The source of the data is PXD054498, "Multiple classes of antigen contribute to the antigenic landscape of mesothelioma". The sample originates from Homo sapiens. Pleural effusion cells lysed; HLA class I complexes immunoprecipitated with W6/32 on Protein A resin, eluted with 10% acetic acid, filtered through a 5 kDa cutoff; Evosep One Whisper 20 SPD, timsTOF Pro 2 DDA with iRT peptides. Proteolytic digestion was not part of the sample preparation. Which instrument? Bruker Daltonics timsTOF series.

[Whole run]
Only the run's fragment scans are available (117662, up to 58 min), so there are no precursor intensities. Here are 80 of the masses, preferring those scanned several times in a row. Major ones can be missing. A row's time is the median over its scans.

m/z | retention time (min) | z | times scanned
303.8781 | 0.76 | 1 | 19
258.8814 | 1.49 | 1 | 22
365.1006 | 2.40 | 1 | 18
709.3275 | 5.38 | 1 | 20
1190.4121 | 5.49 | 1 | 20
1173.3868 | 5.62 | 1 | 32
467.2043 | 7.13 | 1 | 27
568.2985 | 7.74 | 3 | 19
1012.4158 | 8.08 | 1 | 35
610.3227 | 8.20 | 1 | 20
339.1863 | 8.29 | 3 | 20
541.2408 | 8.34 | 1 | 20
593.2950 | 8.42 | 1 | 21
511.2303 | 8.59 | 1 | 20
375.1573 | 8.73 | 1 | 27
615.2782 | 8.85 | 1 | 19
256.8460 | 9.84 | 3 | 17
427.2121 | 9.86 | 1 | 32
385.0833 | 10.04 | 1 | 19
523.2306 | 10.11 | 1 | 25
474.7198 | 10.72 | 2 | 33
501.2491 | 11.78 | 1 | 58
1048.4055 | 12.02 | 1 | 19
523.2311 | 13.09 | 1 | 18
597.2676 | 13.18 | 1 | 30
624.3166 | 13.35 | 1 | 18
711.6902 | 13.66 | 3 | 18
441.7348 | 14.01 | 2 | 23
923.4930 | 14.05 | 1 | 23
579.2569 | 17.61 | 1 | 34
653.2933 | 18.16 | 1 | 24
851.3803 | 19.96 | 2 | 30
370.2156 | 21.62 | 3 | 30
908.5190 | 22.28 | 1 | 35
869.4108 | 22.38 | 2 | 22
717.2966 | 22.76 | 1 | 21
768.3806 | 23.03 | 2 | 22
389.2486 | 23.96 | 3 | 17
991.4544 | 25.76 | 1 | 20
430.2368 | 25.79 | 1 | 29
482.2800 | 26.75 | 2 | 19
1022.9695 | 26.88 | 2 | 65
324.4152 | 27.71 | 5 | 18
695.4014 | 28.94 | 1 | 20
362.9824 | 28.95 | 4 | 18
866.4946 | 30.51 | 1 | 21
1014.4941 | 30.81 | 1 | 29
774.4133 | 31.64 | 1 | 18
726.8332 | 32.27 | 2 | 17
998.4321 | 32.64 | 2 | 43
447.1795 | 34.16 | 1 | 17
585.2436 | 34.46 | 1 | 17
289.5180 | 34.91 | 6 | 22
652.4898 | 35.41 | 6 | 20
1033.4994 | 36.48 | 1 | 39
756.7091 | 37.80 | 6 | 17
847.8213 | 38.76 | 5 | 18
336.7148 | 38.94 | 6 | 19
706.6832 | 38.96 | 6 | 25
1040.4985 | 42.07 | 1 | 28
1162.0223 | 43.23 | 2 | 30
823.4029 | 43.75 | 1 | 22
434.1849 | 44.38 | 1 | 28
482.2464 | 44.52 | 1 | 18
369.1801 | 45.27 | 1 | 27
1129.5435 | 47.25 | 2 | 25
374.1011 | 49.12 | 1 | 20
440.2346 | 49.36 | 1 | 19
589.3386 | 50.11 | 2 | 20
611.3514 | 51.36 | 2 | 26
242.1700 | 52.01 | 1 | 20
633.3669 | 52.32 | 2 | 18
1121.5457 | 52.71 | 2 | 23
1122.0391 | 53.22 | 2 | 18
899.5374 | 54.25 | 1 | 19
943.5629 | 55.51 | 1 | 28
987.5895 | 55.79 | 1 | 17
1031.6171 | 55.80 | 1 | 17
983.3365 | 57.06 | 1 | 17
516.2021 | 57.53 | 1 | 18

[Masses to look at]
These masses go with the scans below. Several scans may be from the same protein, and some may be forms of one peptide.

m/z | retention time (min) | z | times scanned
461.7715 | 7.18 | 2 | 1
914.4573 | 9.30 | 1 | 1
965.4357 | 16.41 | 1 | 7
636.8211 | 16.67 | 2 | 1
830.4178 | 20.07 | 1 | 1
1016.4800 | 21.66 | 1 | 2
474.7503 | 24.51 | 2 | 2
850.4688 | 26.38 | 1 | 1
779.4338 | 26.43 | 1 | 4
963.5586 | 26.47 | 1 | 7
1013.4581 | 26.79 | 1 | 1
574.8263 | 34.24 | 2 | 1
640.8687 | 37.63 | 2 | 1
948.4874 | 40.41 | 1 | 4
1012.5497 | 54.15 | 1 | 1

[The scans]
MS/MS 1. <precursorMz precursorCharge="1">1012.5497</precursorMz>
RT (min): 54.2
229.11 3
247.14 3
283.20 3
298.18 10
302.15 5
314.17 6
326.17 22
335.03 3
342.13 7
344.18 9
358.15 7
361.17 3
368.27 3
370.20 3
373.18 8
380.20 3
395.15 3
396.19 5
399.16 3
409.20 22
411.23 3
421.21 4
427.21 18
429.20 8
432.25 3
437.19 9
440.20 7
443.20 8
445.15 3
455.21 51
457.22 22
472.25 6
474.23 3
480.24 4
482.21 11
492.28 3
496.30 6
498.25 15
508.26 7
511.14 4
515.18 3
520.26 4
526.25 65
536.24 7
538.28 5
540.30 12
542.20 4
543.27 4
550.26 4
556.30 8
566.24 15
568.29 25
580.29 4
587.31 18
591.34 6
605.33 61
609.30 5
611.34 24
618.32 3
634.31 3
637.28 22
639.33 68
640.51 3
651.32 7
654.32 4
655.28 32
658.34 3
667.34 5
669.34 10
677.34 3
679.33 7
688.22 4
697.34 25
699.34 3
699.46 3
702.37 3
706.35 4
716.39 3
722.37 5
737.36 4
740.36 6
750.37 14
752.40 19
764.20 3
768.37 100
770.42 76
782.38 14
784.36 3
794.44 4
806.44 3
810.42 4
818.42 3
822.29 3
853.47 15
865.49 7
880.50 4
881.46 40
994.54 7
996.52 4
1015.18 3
Matches:
1) IEPDIEALL (confidence 99%)
Peaks accounted for:
| m/z | ion |
|---|---|
| 768.37 | b7 |
| 770.42 | y7 |
| 639.33 | internal PDIEAL |
| 526.25 | internal PDIEA |
| 455.21 | b4 |
| 881.46 | b8 |
| 568.29 | b5 |
| 697.34 | b6 |
| 326.17 | internal PDI |
| 427.21 | a4 |
| 853.47 | a8 |
| 750.37 | b7-H2O |
| 540.30 | a5 |
| 669.34 | a6 |
| 429.20 | internal DIEA |
| 994.54 | precursor-H2O |
| 679.33 | b6-H2O |
| 342.13 | internal EPD |
| 314.17 | internal IEA |

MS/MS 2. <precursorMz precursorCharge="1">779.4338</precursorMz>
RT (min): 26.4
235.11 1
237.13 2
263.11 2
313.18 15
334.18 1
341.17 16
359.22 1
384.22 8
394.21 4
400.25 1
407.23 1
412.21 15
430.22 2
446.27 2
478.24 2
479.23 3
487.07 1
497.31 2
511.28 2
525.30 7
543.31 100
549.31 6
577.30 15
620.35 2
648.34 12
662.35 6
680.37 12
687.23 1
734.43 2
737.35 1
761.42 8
Matches:
1) VHPSGVAL (confidence 99%)
Peaks accounted for:
| m/z | ion |
|---|---|
| 543.31 | y6 |
| 341.17 | internal PSGV |
| 412.21 | internal PSGVA |
| 577.30 | b6 |
| 648.34 | b7 |
| 680.37 | y7 |
| 761.42 | precursor-H2O |
| 525.30 | y6-H2O |
| 549.31 | a6 |
| 662.35 | y7-H2O |
| 620.35 | a7 |
| 237.13 | b2 |
| 478.24 | b5 |
| 235.11 | internal HP |
| 359.22 | y4 |
| 334.18 | b3 |

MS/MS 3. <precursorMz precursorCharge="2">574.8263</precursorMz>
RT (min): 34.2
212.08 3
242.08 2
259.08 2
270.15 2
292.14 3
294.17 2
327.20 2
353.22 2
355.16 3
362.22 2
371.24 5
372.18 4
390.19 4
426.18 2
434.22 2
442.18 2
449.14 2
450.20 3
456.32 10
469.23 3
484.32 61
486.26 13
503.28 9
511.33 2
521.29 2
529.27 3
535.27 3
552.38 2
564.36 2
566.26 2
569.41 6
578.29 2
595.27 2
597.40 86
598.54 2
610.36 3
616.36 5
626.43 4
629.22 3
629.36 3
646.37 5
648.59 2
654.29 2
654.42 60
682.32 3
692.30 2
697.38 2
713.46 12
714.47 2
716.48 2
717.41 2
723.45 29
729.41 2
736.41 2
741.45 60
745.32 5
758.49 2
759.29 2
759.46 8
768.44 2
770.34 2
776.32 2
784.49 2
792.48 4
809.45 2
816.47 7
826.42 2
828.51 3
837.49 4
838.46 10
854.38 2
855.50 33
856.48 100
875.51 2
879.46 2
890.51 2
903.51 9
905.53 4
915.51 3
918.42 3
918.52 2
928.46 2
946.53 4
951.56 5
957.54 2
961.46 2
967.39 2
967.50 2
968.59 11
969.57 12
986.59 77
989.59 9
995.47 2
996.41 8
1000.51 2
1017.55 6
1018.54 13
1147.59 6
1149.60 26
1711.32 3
Matches: none found

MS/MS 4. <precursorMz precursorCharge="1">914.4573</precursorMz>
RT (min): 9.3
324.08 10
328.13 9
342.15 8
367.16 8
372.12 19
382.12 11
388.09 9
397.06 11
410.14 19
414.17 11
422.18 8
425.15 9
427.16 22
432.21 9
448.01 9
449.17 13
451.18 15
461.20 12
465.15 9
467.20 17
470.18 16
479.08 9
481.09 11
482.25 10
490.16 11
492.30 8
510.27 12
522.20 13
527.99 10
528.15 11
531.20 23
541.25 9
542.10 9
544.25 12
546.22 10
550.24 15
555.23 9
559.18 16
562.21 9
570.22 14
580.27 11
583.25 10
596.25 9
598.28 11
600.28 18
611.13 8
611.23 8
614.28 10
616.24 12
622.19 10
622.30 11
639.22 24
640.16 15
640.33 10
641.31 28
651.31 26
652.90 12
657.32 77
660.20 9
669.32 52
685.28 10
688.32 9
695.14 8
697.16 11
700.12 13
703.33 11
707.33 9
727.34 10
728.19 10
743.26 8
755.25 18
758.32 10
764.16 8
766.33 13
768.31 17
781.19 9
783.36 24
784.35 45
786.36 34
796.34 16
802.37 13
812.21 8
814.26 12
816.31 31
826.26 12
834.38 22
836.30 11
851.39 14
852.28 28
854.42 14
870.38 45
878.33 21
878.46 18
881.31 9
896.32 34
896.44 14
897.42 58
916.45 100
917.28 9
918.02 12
Matches:
1) KEGPEGANL (confidence 99%)
Peaks accounted for:
| m/z | ion |
|---|---|
| 657.32 | y7 |
| 897.42 | precursor-NH3 |
| 669.32 | b7 |
| 786.36 | y8 |
| 641.31 | a7 |
| 651.31 | b7-H2O |
| 783.36 | b8 |
| 896.44 | precursor-H2O |
| 766.33 | b8-NH3 |
| 598.28 | b6 |
| 580.27 | b6-H2O |

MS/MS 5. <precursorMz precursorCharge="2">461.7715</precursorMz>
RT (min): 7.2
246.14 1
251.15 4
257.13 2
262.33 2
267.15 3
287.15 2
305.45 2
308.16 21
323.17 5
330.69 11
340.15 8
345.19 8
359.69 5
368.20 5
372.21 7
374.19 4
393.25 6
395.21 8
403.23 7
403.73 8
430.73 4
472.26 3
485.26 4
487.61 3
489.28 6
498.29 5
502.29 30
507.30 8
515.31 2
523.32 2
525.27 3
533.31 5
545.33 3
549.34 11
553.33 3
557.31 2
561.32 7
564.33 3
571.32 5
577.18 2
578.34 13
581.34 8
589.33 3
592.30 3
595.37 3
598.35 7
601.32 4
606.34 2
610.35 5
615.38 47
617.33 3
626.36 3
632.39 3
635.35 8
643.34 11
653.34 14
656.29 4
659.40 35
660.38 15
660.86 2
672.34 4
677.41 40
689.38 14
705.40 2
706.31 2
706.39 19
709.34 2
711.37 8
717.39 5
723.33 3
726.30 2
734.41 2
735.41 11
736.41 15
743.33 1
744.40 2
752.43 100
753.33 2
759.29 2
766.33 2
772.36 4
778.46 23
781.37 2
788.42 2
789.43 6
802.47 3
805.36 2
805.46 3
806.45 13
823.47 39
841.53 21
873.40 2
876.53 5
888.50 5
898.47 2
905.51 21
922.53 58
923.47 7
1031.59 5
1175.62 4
Matches:
1) VAHLKQQV (confidence 99%)
Peaks accounted for:
| m/z | ion |
|---|---|
| 752.43 | y6 |
| 922.53 | precursor |
| 615.38 | y5 |
| 677.41 | b6 |
| 823.47 | y7 |
| 659.40 | b6-H2O |
| 502.29 | y4 |
| 308.16 | b3 |
| 660.38 | b6-NH3 |
| 806.45 | y7-NH3 |
| 735.41 | y6-NH3 |
| 549.34 | b5 |
| 330.69 | b6-NH3++ |
| 403.73 | y7-NH3++ |
| 507.30 | internal HLKQ |
| 403.23 | b7++ |
| 598.35 | y5-NH3 |
| 368.20 | y6-NH3++ |
| 498.29 | internal LKQQ |
| 251.15 | internal HL |
| 485.26 | y4-NH3 |
| 374.19 | y3 |
| 805.46 | b7 |
| 788.42 | b7-NH3 |
| 246.14 | y2 |

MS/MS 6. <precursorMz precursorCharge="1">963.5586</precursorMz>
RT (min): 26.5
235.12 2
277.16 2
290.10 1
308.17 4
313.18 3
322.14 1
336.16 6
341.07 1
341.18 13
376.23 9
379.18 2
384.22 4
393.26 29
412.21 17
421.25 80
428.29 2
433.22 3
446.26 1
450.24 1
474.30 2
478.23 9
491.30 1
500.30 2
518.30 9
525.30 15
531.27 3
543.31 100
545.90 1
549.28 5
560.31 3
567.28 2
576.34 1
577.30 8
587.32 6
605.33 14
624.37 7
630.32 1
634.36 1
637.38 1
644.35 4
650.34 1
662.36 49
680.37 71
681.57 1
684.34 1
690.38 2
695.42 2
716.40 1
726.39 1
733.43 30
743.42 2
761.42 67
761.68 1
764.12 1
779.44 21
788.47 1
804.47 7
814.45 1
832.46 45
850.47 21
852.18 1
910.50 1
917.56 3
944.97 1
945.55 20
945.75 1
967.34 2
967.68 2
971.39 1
Compared with scan 2, the neutral mass is about 184.12 Da heavier. The peaks in common include scan 2's y6 and y7. Shifted by that mass: that scan's b2 to 421.25 (b4 here), b3 to 518.30 (b5 here), b5 to 662.36 (b7 here), b6 to 761.42 (b8 here), b7 to 832.46 (b9 here).
Matches:
1) LAVHPSGVAL (confidence 99%)
Peaks accounted for:
| m/z | ion |
|---|---|
| 543.31 | y6 |
| 421.25 | b4 |
| 680.37 | y7 |
| 761.42 | b8 |
| 662.36 | b7 |
| 832.46 | b9 |
| 733.43 | a8 |
| 393.26 | a4 |
| 779.44 | y8 |
| 850.47 | y9 |
| 945.55 | precursor-H2O |
| 412.21 | internal PSGVA |
| 525.30 | y6-H2O |
| 605.33 | b6 |
| 341.18 | internal PSGV |
| 518.30 | b5 |
| 804.47 | a9 |
| 587.32 | b6-H2O |
| 308.17 | internal AVH |
| 644.35 | b7-H2O |
| 743.42 | b8-H2O |
| 235.12 | internal HP |
| 500.30 | b5-H2O |
| 634.36 | a7 |
| 446.26 | y5 |
| 814.45 | b9-H2O |
| 322.14 | internal HPS |

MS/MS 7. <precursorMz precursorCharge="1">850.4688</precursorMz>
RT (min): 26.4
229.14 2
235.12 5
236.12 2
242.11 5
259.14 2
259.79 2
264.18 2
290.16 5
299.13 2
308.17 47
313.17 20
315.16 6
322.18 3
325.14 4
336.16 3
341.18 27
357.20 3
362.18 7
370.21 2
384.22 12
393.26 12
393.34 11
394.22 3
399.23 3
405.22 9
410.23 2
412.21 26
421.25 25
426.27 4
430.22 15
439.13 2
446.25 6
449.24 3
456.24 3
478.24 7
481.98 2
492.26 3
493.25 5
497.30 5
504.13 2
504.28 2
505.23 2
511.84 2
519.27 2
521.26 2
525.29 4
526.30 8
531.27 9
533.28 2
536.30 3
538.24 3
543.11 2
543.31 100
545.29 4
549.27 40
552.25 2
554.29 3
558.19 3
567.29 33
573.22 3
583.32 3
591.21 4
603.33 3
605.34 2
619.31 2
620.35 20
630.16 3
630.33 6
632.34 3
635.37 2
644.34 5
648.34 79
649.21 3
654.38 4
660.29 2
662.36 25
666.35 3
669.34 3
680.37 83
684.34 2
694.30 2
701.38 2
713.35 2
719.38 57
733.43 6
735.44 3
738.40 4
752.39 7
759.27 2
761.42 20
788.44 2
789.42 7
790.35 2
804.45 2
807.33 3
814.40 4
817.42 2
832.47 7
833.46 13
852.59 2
Compared with scan 2, the neutral mass is about 71.03 Da heavier. The peaks in common include that scan's y6 and y7. Shifted by that mass: that scan's b2 to 308.17 (b3 here), b3 to 405.22 (b4 here), b5 to 549.27 (b6 here), b6 to 648.34 (b7 here), b7 to 719.38 (b8 here).
Matches:
1) AVHPSGVAL (confidence 99%)
Peaks accounted for:
| m/z | ion |
|---|---|
| 543.31 | y6 |
| 680.37 | y7 |
| 648.34 | b7 |
| 719.38 | b8 |
| 308.17 | b3 |
| 549.27 | b6 |
| 341.18 | internal PSGV |
| 412.21 | internal PSGVA |
| 662.36 | y7-H2O |
| 620.35 | a7 |
| 761.42 | y8-H2O |
| 833.46 | precursor-NH3 |
| 531.27 | b6-H2O |
| 405.22 | b4 |
| 832.47 | precursor-H2O |
| 315.16 | internal SGVA |
| 446.25 | y5 |
| 630.33 | b7-H2O |
| 235.12 | internal HP |
| 242.11 | internal PSG |
| 525.29 | y6-H2O |
| 492.26 | b5 |
| 701.38 | b8-H2O |

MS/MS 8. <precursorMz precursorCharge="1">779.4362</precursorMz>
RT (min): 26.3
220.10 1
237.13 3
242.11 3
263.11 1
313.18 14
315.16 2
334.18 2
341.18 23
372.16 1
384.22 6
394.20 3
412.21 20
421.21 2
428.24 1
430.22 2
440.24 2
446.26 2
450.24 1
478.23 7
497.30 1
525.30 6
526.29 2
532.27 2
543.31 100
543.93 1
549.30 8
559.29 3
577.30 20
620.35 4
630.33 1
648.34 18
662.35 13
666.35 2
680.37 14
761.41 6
The same precursor as scan 2 and at about the same time. The peaks in common include scan 2's b2, b3, b5, b6, b7, y6 and y7.
Matches:
1) VHPSGVAL (confidence 99%)
Peaks accounted for:
| m/z | ion |
|---|---|
| 543.31 | y6 |
| 341.18 | internal PSGV |
| 412.21 | internal PSGVA |
| 577.30 | b6 |
| 648.34 | b7 |
| 680.37 | y7 |
| 662.35 | y7-H2O |
| 549.30 | a6 |
| 478.23 | b5 |
| 525.30 | y6-H2O |
| 761.41 | precursor-H2O |
| 620.35 | a7 |
| 237.13 | b2 |
| 242.11 | internal PSG |
| 559.29 | b6-H2O |
| 446.26 | y5 |
| 526.29 | y6-H2O 13C |
| 334.18 | b3 |
| 315.16 | internal SGVA |
| 421.21 | b4 |
| 428.24 | y5-H2O |
| 450.24 | a5 |
| 630.33 | b7-H2O |

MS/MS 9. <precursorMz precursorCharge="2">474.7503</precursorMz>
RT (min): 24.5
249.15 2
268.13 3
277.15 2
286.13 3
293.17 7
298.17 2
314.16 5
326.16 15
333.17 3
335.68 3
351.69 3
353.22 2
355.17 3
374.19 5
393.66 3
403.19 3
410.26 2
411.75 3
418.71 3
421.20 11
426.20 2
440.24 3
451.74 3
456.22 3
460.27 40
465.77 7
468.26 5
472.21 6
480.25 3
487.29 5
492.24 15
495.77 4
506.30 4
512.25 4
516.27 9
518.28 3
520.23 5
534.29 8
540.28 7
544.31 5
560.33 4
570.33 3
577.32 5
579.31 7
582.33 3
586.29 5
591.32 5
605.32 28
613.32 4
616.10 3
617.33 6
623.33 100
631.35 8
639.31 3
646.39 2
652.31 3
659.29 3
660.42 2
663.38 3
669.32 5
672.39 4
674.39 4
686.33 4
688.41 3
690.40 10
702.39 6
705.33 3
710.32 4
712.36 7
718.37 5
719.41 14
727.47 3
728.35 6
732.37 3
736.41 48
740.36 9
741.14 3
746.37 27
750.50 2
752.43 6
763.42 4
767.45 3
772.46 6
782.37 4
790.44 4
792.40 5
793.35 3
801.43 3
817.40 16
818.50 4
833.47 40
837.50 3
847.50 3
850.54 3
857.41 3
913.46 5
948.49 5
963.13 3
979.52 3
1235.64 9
Matches:
1) DPLYKEAL (confidence 99%)
Peaks accounted for:
| m/z | ion |
|---|---|
| 623.33 | y5 |
| 736.41 | y6 |
| 833.47 | y7 |
| 460.27 | y4 |
| 605.32 | y5-H2O |
| 746.37 | b6 |
| 817.40 | b7 |
| 492.24 | internal YKEA |
| 326.16 | b3 |
| 719.41 | y6-NH3 |
| 534.29 | internal LYKE |
| 631.35 | internal PLYKE |
| 617.33 | b5 |
| 728.35 | b6-H2O |
| 702.39 | internal PLYKEA |
| 718.37 | a6 |
| 314.16 | y3-H2O |
| 948.49 | precursor |
| 277.15 | internal LY |
| 249.15 | internal LY-CO |
| 298.17 | a3 |

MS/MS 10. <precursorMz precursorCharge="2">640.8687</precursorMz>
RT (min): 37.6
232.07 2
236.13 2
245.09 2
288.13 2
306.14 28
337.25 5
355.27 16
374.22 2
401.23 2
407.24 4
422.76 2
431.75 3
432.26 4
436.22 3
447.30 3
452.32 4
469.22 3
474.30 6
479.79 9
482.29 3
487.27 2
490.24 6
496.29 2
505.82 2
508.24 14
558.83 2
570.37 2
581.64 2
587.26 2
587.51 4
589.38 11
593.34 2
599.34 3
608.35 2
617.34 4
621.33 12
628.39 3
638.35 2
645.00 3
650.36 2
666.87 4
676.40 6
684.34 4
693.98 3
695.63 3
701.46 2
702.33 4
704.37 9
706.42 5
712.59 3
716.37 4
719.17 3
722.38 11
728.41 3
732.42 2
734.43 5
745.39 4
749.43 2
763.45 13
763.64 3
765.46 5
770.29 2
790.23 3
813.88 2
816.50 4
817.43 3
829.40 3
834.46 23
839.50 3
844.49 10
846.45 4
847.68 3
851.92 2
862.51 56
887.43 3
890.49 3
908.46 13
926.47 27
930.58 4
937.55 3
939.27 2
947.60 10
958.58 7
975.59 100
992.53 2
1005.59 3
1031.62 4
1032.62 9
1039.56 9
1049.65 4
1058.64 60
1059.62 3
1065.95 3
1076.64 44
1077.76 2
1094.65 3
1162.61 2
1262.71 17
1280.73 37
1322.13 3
Matches:
1) KLLPHSSVLTW (confidence 99%)
Peaks accounted for:
| m/z | ion |
|---|---|
| 975.59 | b9 |
| 1058.64 | b10-H2O |
| 862.51 | b8 |
| 1076.64 | b10 |
| 1280.73 | precursor |
| 306.14 | y2 |
| 926.47 | y8 |
| 355.27 | b3 |
| 508.24 | internal PHSSV |
| 908.46 | y8-H2O |
| 763.45 | b7 |
| 621.33 | internal PHSSVL |
| 589.38 | b5 |
| 947.60 | a9 |
| 844.49 | b8-H2O |
| 479.79 | b9-NH3++ |
| 1039.56 | y9 |
| 958.58 | b9-NH3 |
| 676.40 | b6 |
| 337.25 | b3-H2O |
| 452.32 | b4 |
| 829.40 | y7 |
| 1059.62 | b10-NH3 |
| 431.75 | b8++ |
| 422.76 | b8-H2O++ |
| 401.23 | y3-H2O |
| 288.13 | y2-H2O |

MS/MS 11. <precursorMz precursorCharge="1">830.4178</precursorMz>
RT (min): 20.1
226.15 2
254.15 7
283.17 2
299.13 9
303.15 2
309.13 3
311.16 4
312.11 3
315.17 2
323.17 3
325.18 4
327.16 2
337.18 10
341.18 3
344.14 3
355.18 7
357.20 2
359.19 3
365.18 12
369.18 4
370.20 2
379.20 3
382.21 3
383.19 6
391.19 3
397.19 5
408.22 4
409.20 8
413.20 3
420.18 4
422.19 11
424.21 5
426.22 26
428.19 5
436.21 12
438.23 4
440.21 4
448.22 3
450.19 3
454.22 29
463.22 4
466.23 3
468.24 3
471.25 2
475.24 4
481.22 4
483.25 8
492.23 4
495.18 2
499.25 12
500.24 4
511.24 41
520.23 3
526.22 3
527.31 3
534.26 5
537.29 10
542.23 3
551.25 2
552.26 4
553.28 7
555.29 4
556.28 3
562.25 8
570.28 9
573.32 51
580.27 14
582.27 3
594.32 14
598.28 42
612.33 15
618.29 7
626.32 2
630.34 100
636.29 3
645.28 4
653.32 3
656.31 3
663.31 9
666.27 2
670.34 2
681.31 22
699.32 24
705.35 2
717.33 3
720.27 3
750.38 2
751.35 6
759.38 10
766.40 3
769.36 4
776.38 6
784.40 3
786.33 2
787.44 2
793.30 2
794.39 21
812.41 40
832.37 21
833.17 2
Matches:
1) AEGPVGSTL (confidence 99%)
Peaks accounted for:
| m/z | ion |
|---|---|
| 630.34 | y7 |
| 573.32 | y6 |
| 598.28 | b7 |
| 511.24 | b6 |
| 812.41 | precursor-H2O |
| 454.22 | b5 |
| 426.22 | a5 |
| 699.32 | b8 |
| 681.31 | b8-H2O |
| 612.33 | y7-H2O |
| 580.27 | b7-H2O |
| 436.21 | b5-H2O |
| 759.38 | y8 |
| 570.28 | a7 |
| 483.25 | a6 |
| 254.15 | internal GPV |
| 383.19 | internal EGPV |
| 555.29 | y6-H2O |
| 311.16 | internal GPVG |
| 359.19 | y4-H2O |
| 341.18 | internal PVGS |

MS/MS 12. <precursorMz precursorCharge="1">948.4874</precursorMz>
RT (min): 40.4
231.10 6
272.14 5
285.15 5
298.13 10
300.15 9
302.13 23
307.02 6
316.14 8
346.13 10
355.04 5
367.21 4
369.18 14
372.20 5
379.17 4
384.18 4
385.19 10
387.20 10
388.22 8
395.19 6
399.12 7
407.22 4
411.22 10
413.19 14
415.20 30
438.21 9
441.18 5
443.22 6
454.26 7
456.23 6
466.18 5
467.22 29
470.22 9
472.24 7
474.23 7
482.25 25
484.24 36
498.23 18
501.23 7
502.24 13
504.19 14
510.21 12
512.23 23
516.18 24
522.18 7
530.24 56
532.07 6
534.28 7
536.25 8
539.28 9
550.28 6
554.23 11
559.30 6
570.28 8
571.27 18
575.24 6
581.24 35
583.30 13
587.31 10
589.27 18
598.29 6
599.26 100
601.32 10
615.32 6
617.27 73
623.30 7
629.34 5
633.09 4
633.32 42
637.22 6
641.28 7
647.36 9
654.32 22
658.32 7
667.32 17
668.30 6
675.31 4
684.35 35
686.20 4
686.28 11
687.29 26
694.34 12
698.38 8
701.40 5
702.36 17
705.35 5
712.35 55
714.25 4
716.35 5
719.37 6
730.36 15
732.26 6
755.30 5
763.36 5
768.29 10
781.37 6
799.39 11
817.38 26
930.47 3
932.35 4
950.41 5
Matches:
1) TEALDSISL (confidence 99%)
Peaks accounted for:
| m/z | ion |
|---|---|
| 599.26 | b6-H2O |
| 617.27 | b6 |
| 530.24 | b5 |
| 712.35 | b7-H2O |
| 817.38 | b8 |
| 302.13 | b3 |
| 512.23 | b5-H2O |
| 589.27 | a6 |
| 702.36 | a7 |
| 730.36 | b7 |
| 799.39 | b8-H2O |
| 300.15 | internal ALD |
| 647.36 | y6 |
| 231.10 | b2 |
| 629.34 | y6-H2O |
| 930.47 | precursor-H2O |

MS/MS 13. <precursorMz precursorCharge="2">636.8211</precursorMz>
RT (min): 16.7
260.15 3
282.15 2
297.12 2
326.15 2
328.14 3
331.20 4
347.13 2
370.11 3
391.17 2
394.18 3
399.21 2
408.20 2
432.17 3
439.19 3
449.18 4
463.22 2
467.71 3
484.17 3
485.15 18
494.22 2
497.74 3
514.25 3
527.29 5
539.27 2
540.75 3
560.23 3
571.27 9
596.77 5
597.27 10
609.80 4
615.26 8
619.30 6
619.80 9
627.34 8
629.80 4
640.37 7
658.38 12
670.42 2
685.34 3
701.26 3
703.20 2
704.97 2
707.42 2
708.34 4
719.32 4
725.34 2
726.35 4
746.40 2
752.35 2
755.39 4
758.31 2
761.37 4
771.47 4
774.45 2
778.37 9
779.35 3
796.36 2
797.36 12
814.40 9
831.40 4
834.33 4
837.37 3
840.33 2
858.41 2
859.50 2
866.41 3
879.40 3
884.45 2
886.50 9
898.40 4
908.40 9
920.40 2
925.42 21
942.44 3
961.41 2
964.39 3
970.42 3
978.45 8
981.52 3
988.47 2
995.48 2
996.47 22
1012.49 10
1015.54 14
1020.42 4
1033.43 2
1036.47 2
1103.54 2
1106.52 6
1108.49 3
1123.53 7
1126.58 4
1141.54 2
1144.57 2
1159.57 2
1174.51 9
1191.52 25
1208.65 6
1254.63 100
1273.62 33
Matches:
1) QEEDLKAQAQL (confidence 99%)
Peaks accounted for:
| m/z | ion |
|---|---|
| 996.47 | b9-NH3 |
| 925.42 | b8-NH3 |
| 485.15 | b4-NH3 |
| 1015.54 | y9 |
| 658.38 | y6 |
| 797.36 | b7-NH3 |
| 814.40 | b7 |
| 571.27 | b10++ |
| 886.50 | y8 |
| 615.26 | b5 |
| 1123.53 | b10-H2O |
| 1126.58 | y10-H2O |
| 331.20 | y3 |
| 771.47 | y7 |
| 484.17 | b4-H2O |
| 260.15 | y2 |
| 370.11 | b3-NH3 |
| 942.44 | b8 |
| 1141.54 | b10 |
| 725.34 | b6-H2O |
| 1144.57 | y10 |
| 463.22 | b8-NH3++ |
| 995.48 | b9-H2O |
| 796.36 | b7-H2O |

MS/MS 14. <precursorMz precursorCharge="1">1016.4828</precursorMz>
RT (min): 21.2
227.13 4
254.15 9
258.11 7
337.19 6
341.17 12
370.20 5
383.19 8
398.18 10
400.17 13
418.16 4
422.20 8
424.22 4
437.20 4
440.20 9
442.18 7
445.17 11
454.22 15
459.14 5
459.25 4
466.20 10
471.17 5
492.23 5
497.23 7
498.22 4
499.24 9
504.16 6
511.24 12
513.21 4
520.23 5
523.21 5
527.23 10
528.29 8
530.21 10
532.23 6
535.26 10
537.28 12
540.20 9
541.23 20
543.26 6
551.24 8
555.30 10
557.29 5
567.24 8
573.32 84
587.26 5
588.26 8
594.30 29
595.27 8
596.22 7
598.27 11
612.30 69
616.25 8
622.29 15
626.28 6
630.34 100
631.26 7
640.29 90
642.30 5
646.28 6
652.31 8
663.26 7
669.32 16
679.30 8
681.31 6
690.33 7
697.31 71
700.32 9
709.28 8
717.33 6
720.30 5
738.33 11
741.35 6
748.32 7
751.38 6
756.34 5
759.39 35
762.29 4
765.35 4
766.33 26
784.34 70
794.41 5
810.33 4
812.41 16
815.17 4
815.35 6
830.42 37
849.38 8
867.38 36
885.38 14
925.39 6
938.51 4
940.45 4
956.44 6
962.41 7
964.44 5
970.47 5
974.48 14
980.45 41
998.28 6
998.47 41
Against scan 11, the neutral mass is about 186.06 Da heavier. Recurring here: scan 11's y6, y7 and y8. Shifted by that mass: that scan's b5 to 640.29 (b7 here), b6 to 697.31 (b8 here), b7 to 784.34 (b9 here), b8 to 885.38 (b10 here).
Matches:
1) GEAEGPVGSTL (confidence 99%)
Peaks accounted for:
| m/z | ion |
|---|---|
| 630.34 | y7 |
| 640.29 | b7 |
| 573.32 | y6 |
| 697.31 | b8 |
| 784.34 | b9 |
| 612.30 | a7 |
| 998.47 | precursor-H2O |
| 830.42 | y9 |
| 867.38 | b10-H2O |
| 759.39 | y8 |
| 766.33 | b9-H2O |
| 541.23 | b6 |
| 669.32 | a8 |
| 812.41 | y9-H2O |
| 622.29 | b7-H2O |
| 885.38 | b10 |
| 555.30 | y6-H2O |
| 254.15 | internal GPV |
| 383.19 | internal EGPV |
| 679.30 | b8-H2O |
| 258.11 | b3 |
| 523.21 | b6-H2O |
| 756.34 | a9 |

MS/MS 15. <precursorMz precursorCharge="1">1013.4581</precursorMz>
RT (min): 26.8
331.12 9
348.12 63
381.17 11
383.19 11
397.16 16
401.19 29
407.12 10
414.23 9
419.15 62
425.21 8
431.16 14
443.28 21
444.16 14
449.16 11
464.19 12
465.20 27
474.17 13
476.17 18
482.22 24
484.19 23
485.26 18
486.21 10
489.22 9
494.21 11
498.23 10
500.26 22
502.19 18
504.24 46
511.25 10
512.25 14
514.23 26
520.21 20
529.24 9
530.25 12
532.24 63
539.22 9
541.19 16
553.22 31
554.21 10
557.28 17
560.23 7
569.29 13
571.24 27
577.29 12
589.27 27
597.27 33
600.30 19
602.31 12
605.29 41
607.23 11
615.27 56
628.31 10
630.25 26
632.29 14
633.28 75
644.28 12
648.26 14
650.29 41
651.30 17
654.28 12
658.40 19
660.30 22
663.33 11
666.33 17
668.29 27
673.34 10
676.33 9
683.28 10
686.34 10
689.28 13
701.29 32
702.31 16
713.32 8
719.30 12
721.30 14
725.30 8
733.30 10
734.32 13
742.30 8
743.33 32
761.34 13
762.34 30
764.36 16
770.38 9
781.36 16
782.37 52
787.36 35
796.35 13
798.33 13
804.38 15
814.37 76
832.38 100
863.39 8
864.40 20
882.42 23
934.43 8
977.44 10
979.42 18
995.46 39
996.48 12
Matches:
1) TMDALTQAY (confidence 99%)
Peaks accounted for:
| m/z | ion |
|---|---|
| 832.38 | b8 |
| 814.37 | b8-H2O |
| 633.28 | b6 |
| 348.12 | b3 |
| 532.24 | b5 |
| 419.15 | b4 |
| 615.27 | b6-H2O |
| 504.24 | a5 |
| 605.29 | a6 |
| 743.33 | b7-H2O |
| 465.20 | y4-NH3 |
| 514.23 | b5-H2O |
| 482.22 | y4 |
| 666.33 | y6 |
| 781.36 | y7 |
| 804.38 | a8 |
| 761.34 | b7 |
| 577.29 | y5-H2O |
| 381.17 | y3 |
| 414.23 | internal ALTQ |

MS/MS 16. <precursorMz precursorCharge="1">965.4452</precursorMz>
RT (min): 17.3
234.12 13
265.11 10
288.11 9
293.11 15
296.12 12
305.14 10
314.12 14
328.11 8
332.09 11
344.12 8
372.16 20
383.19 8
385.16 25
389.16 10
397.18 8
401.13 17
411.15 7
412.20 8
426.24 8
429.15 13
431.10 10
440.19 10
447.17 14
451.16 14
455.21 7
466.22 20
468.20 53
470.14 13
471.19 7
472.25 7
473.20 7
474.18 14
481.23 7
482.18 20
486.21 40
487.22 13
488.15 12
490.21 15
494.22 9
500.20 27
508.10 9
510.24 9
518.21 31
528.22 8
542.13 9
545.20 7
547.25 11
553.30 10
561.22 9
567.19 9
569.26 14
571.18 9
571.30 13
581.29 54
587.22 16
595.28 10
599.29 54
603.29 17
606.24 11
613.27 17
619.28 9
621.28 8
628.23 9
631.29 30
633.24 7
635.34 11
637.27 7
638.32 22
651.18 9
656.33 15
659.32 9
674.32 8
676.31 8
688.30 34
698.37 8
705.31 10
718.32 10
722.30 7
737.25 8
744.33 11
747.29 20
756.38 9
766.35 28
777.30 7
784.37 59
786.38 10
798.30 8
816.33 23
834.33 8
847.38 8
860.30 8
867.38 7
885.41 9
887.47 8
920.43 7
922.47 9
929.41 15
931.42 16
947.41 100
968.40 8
Matches:
1) PTDATIGQY (confidence 90%)
2) GELADLGQY (confidence 10%)
More than one sequence is compatible with the scan.
Peaks accounted for (best match):
| m/z | ion |
|---|---|
| 784.37 | b8 |
| 581.29 | y5 |
| 599.29 | b6 |
| 468.20 | b5-H2O |
| 486.21 | b5 |
| 766.35 | b8-H2O |
| 385.16 | b4 |
| 656.33 | b7 |
| 314.12 | b3 |
| 571.30 | a6 |
| 487.22 | b5 13C |
| 389.16 | internal TDAT |
| 756.38 | a8 |
| 288.11 | internal TDA |

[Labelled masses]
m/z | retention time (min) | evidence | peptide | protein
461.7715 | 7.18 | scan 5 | VAHLKQQV | ISG15
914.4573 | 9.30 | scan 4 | KEGPEGANL | CELF2 (or a close relative)
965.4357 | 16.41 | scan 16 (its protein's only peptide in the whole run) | PTDATIGQY | KANK4 (rests on one peptide)
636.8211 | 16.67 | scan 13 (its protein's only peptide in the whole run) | QEEDLKAQAQL | CCDC50 (rests on one peptide)
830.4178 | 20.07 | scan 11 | AEGPVGSTL | CASKIN2
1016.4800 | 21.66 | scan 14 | GEAEGPVGSTL | CASKIN2
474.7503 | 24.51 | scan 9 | DPLYKEAL | APOBEC3B (or a close relative)
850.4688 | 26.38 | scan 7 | AVHPSGVAL | ISG15
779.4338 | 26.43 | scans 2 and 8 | VHPSGVAL | ISG15
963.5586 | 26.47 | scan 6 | LAVHPSGVAL | ISG15
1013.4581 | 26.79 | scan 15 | TMDALTQAY | CELF2
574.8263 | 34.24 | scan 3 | unknown | -
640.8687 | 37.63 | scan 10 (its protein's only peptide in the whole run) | KLLPHSSVLTW | GSAP (rests on one peptide)
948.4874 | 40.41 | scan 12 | TEALDSISL | WDR81
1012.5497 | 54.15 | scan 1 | IEPDIEALL | GPX1

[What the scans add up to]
- Scans 2, 5, 6, 7 and 8: 4 peptides of Ubiquitin-like protein ISG15 (ISG15, P05161). These scans cover residues 45-54 and 104-111 of its 165 residues.
- Scans 4 and 15: 2 peptides of CUGBP Elav-like family member 2 (CELF2, O95319). These scans cover residues 379-387 and 417-425 of its 508 residues. 1 of the peptides could also come from a close relative.
- Scans 11 and 14: 2 peptides of Caskin-2 (CASKIN2, Q8WXE0). These scans cover residues 813-823 of its 1202 residues.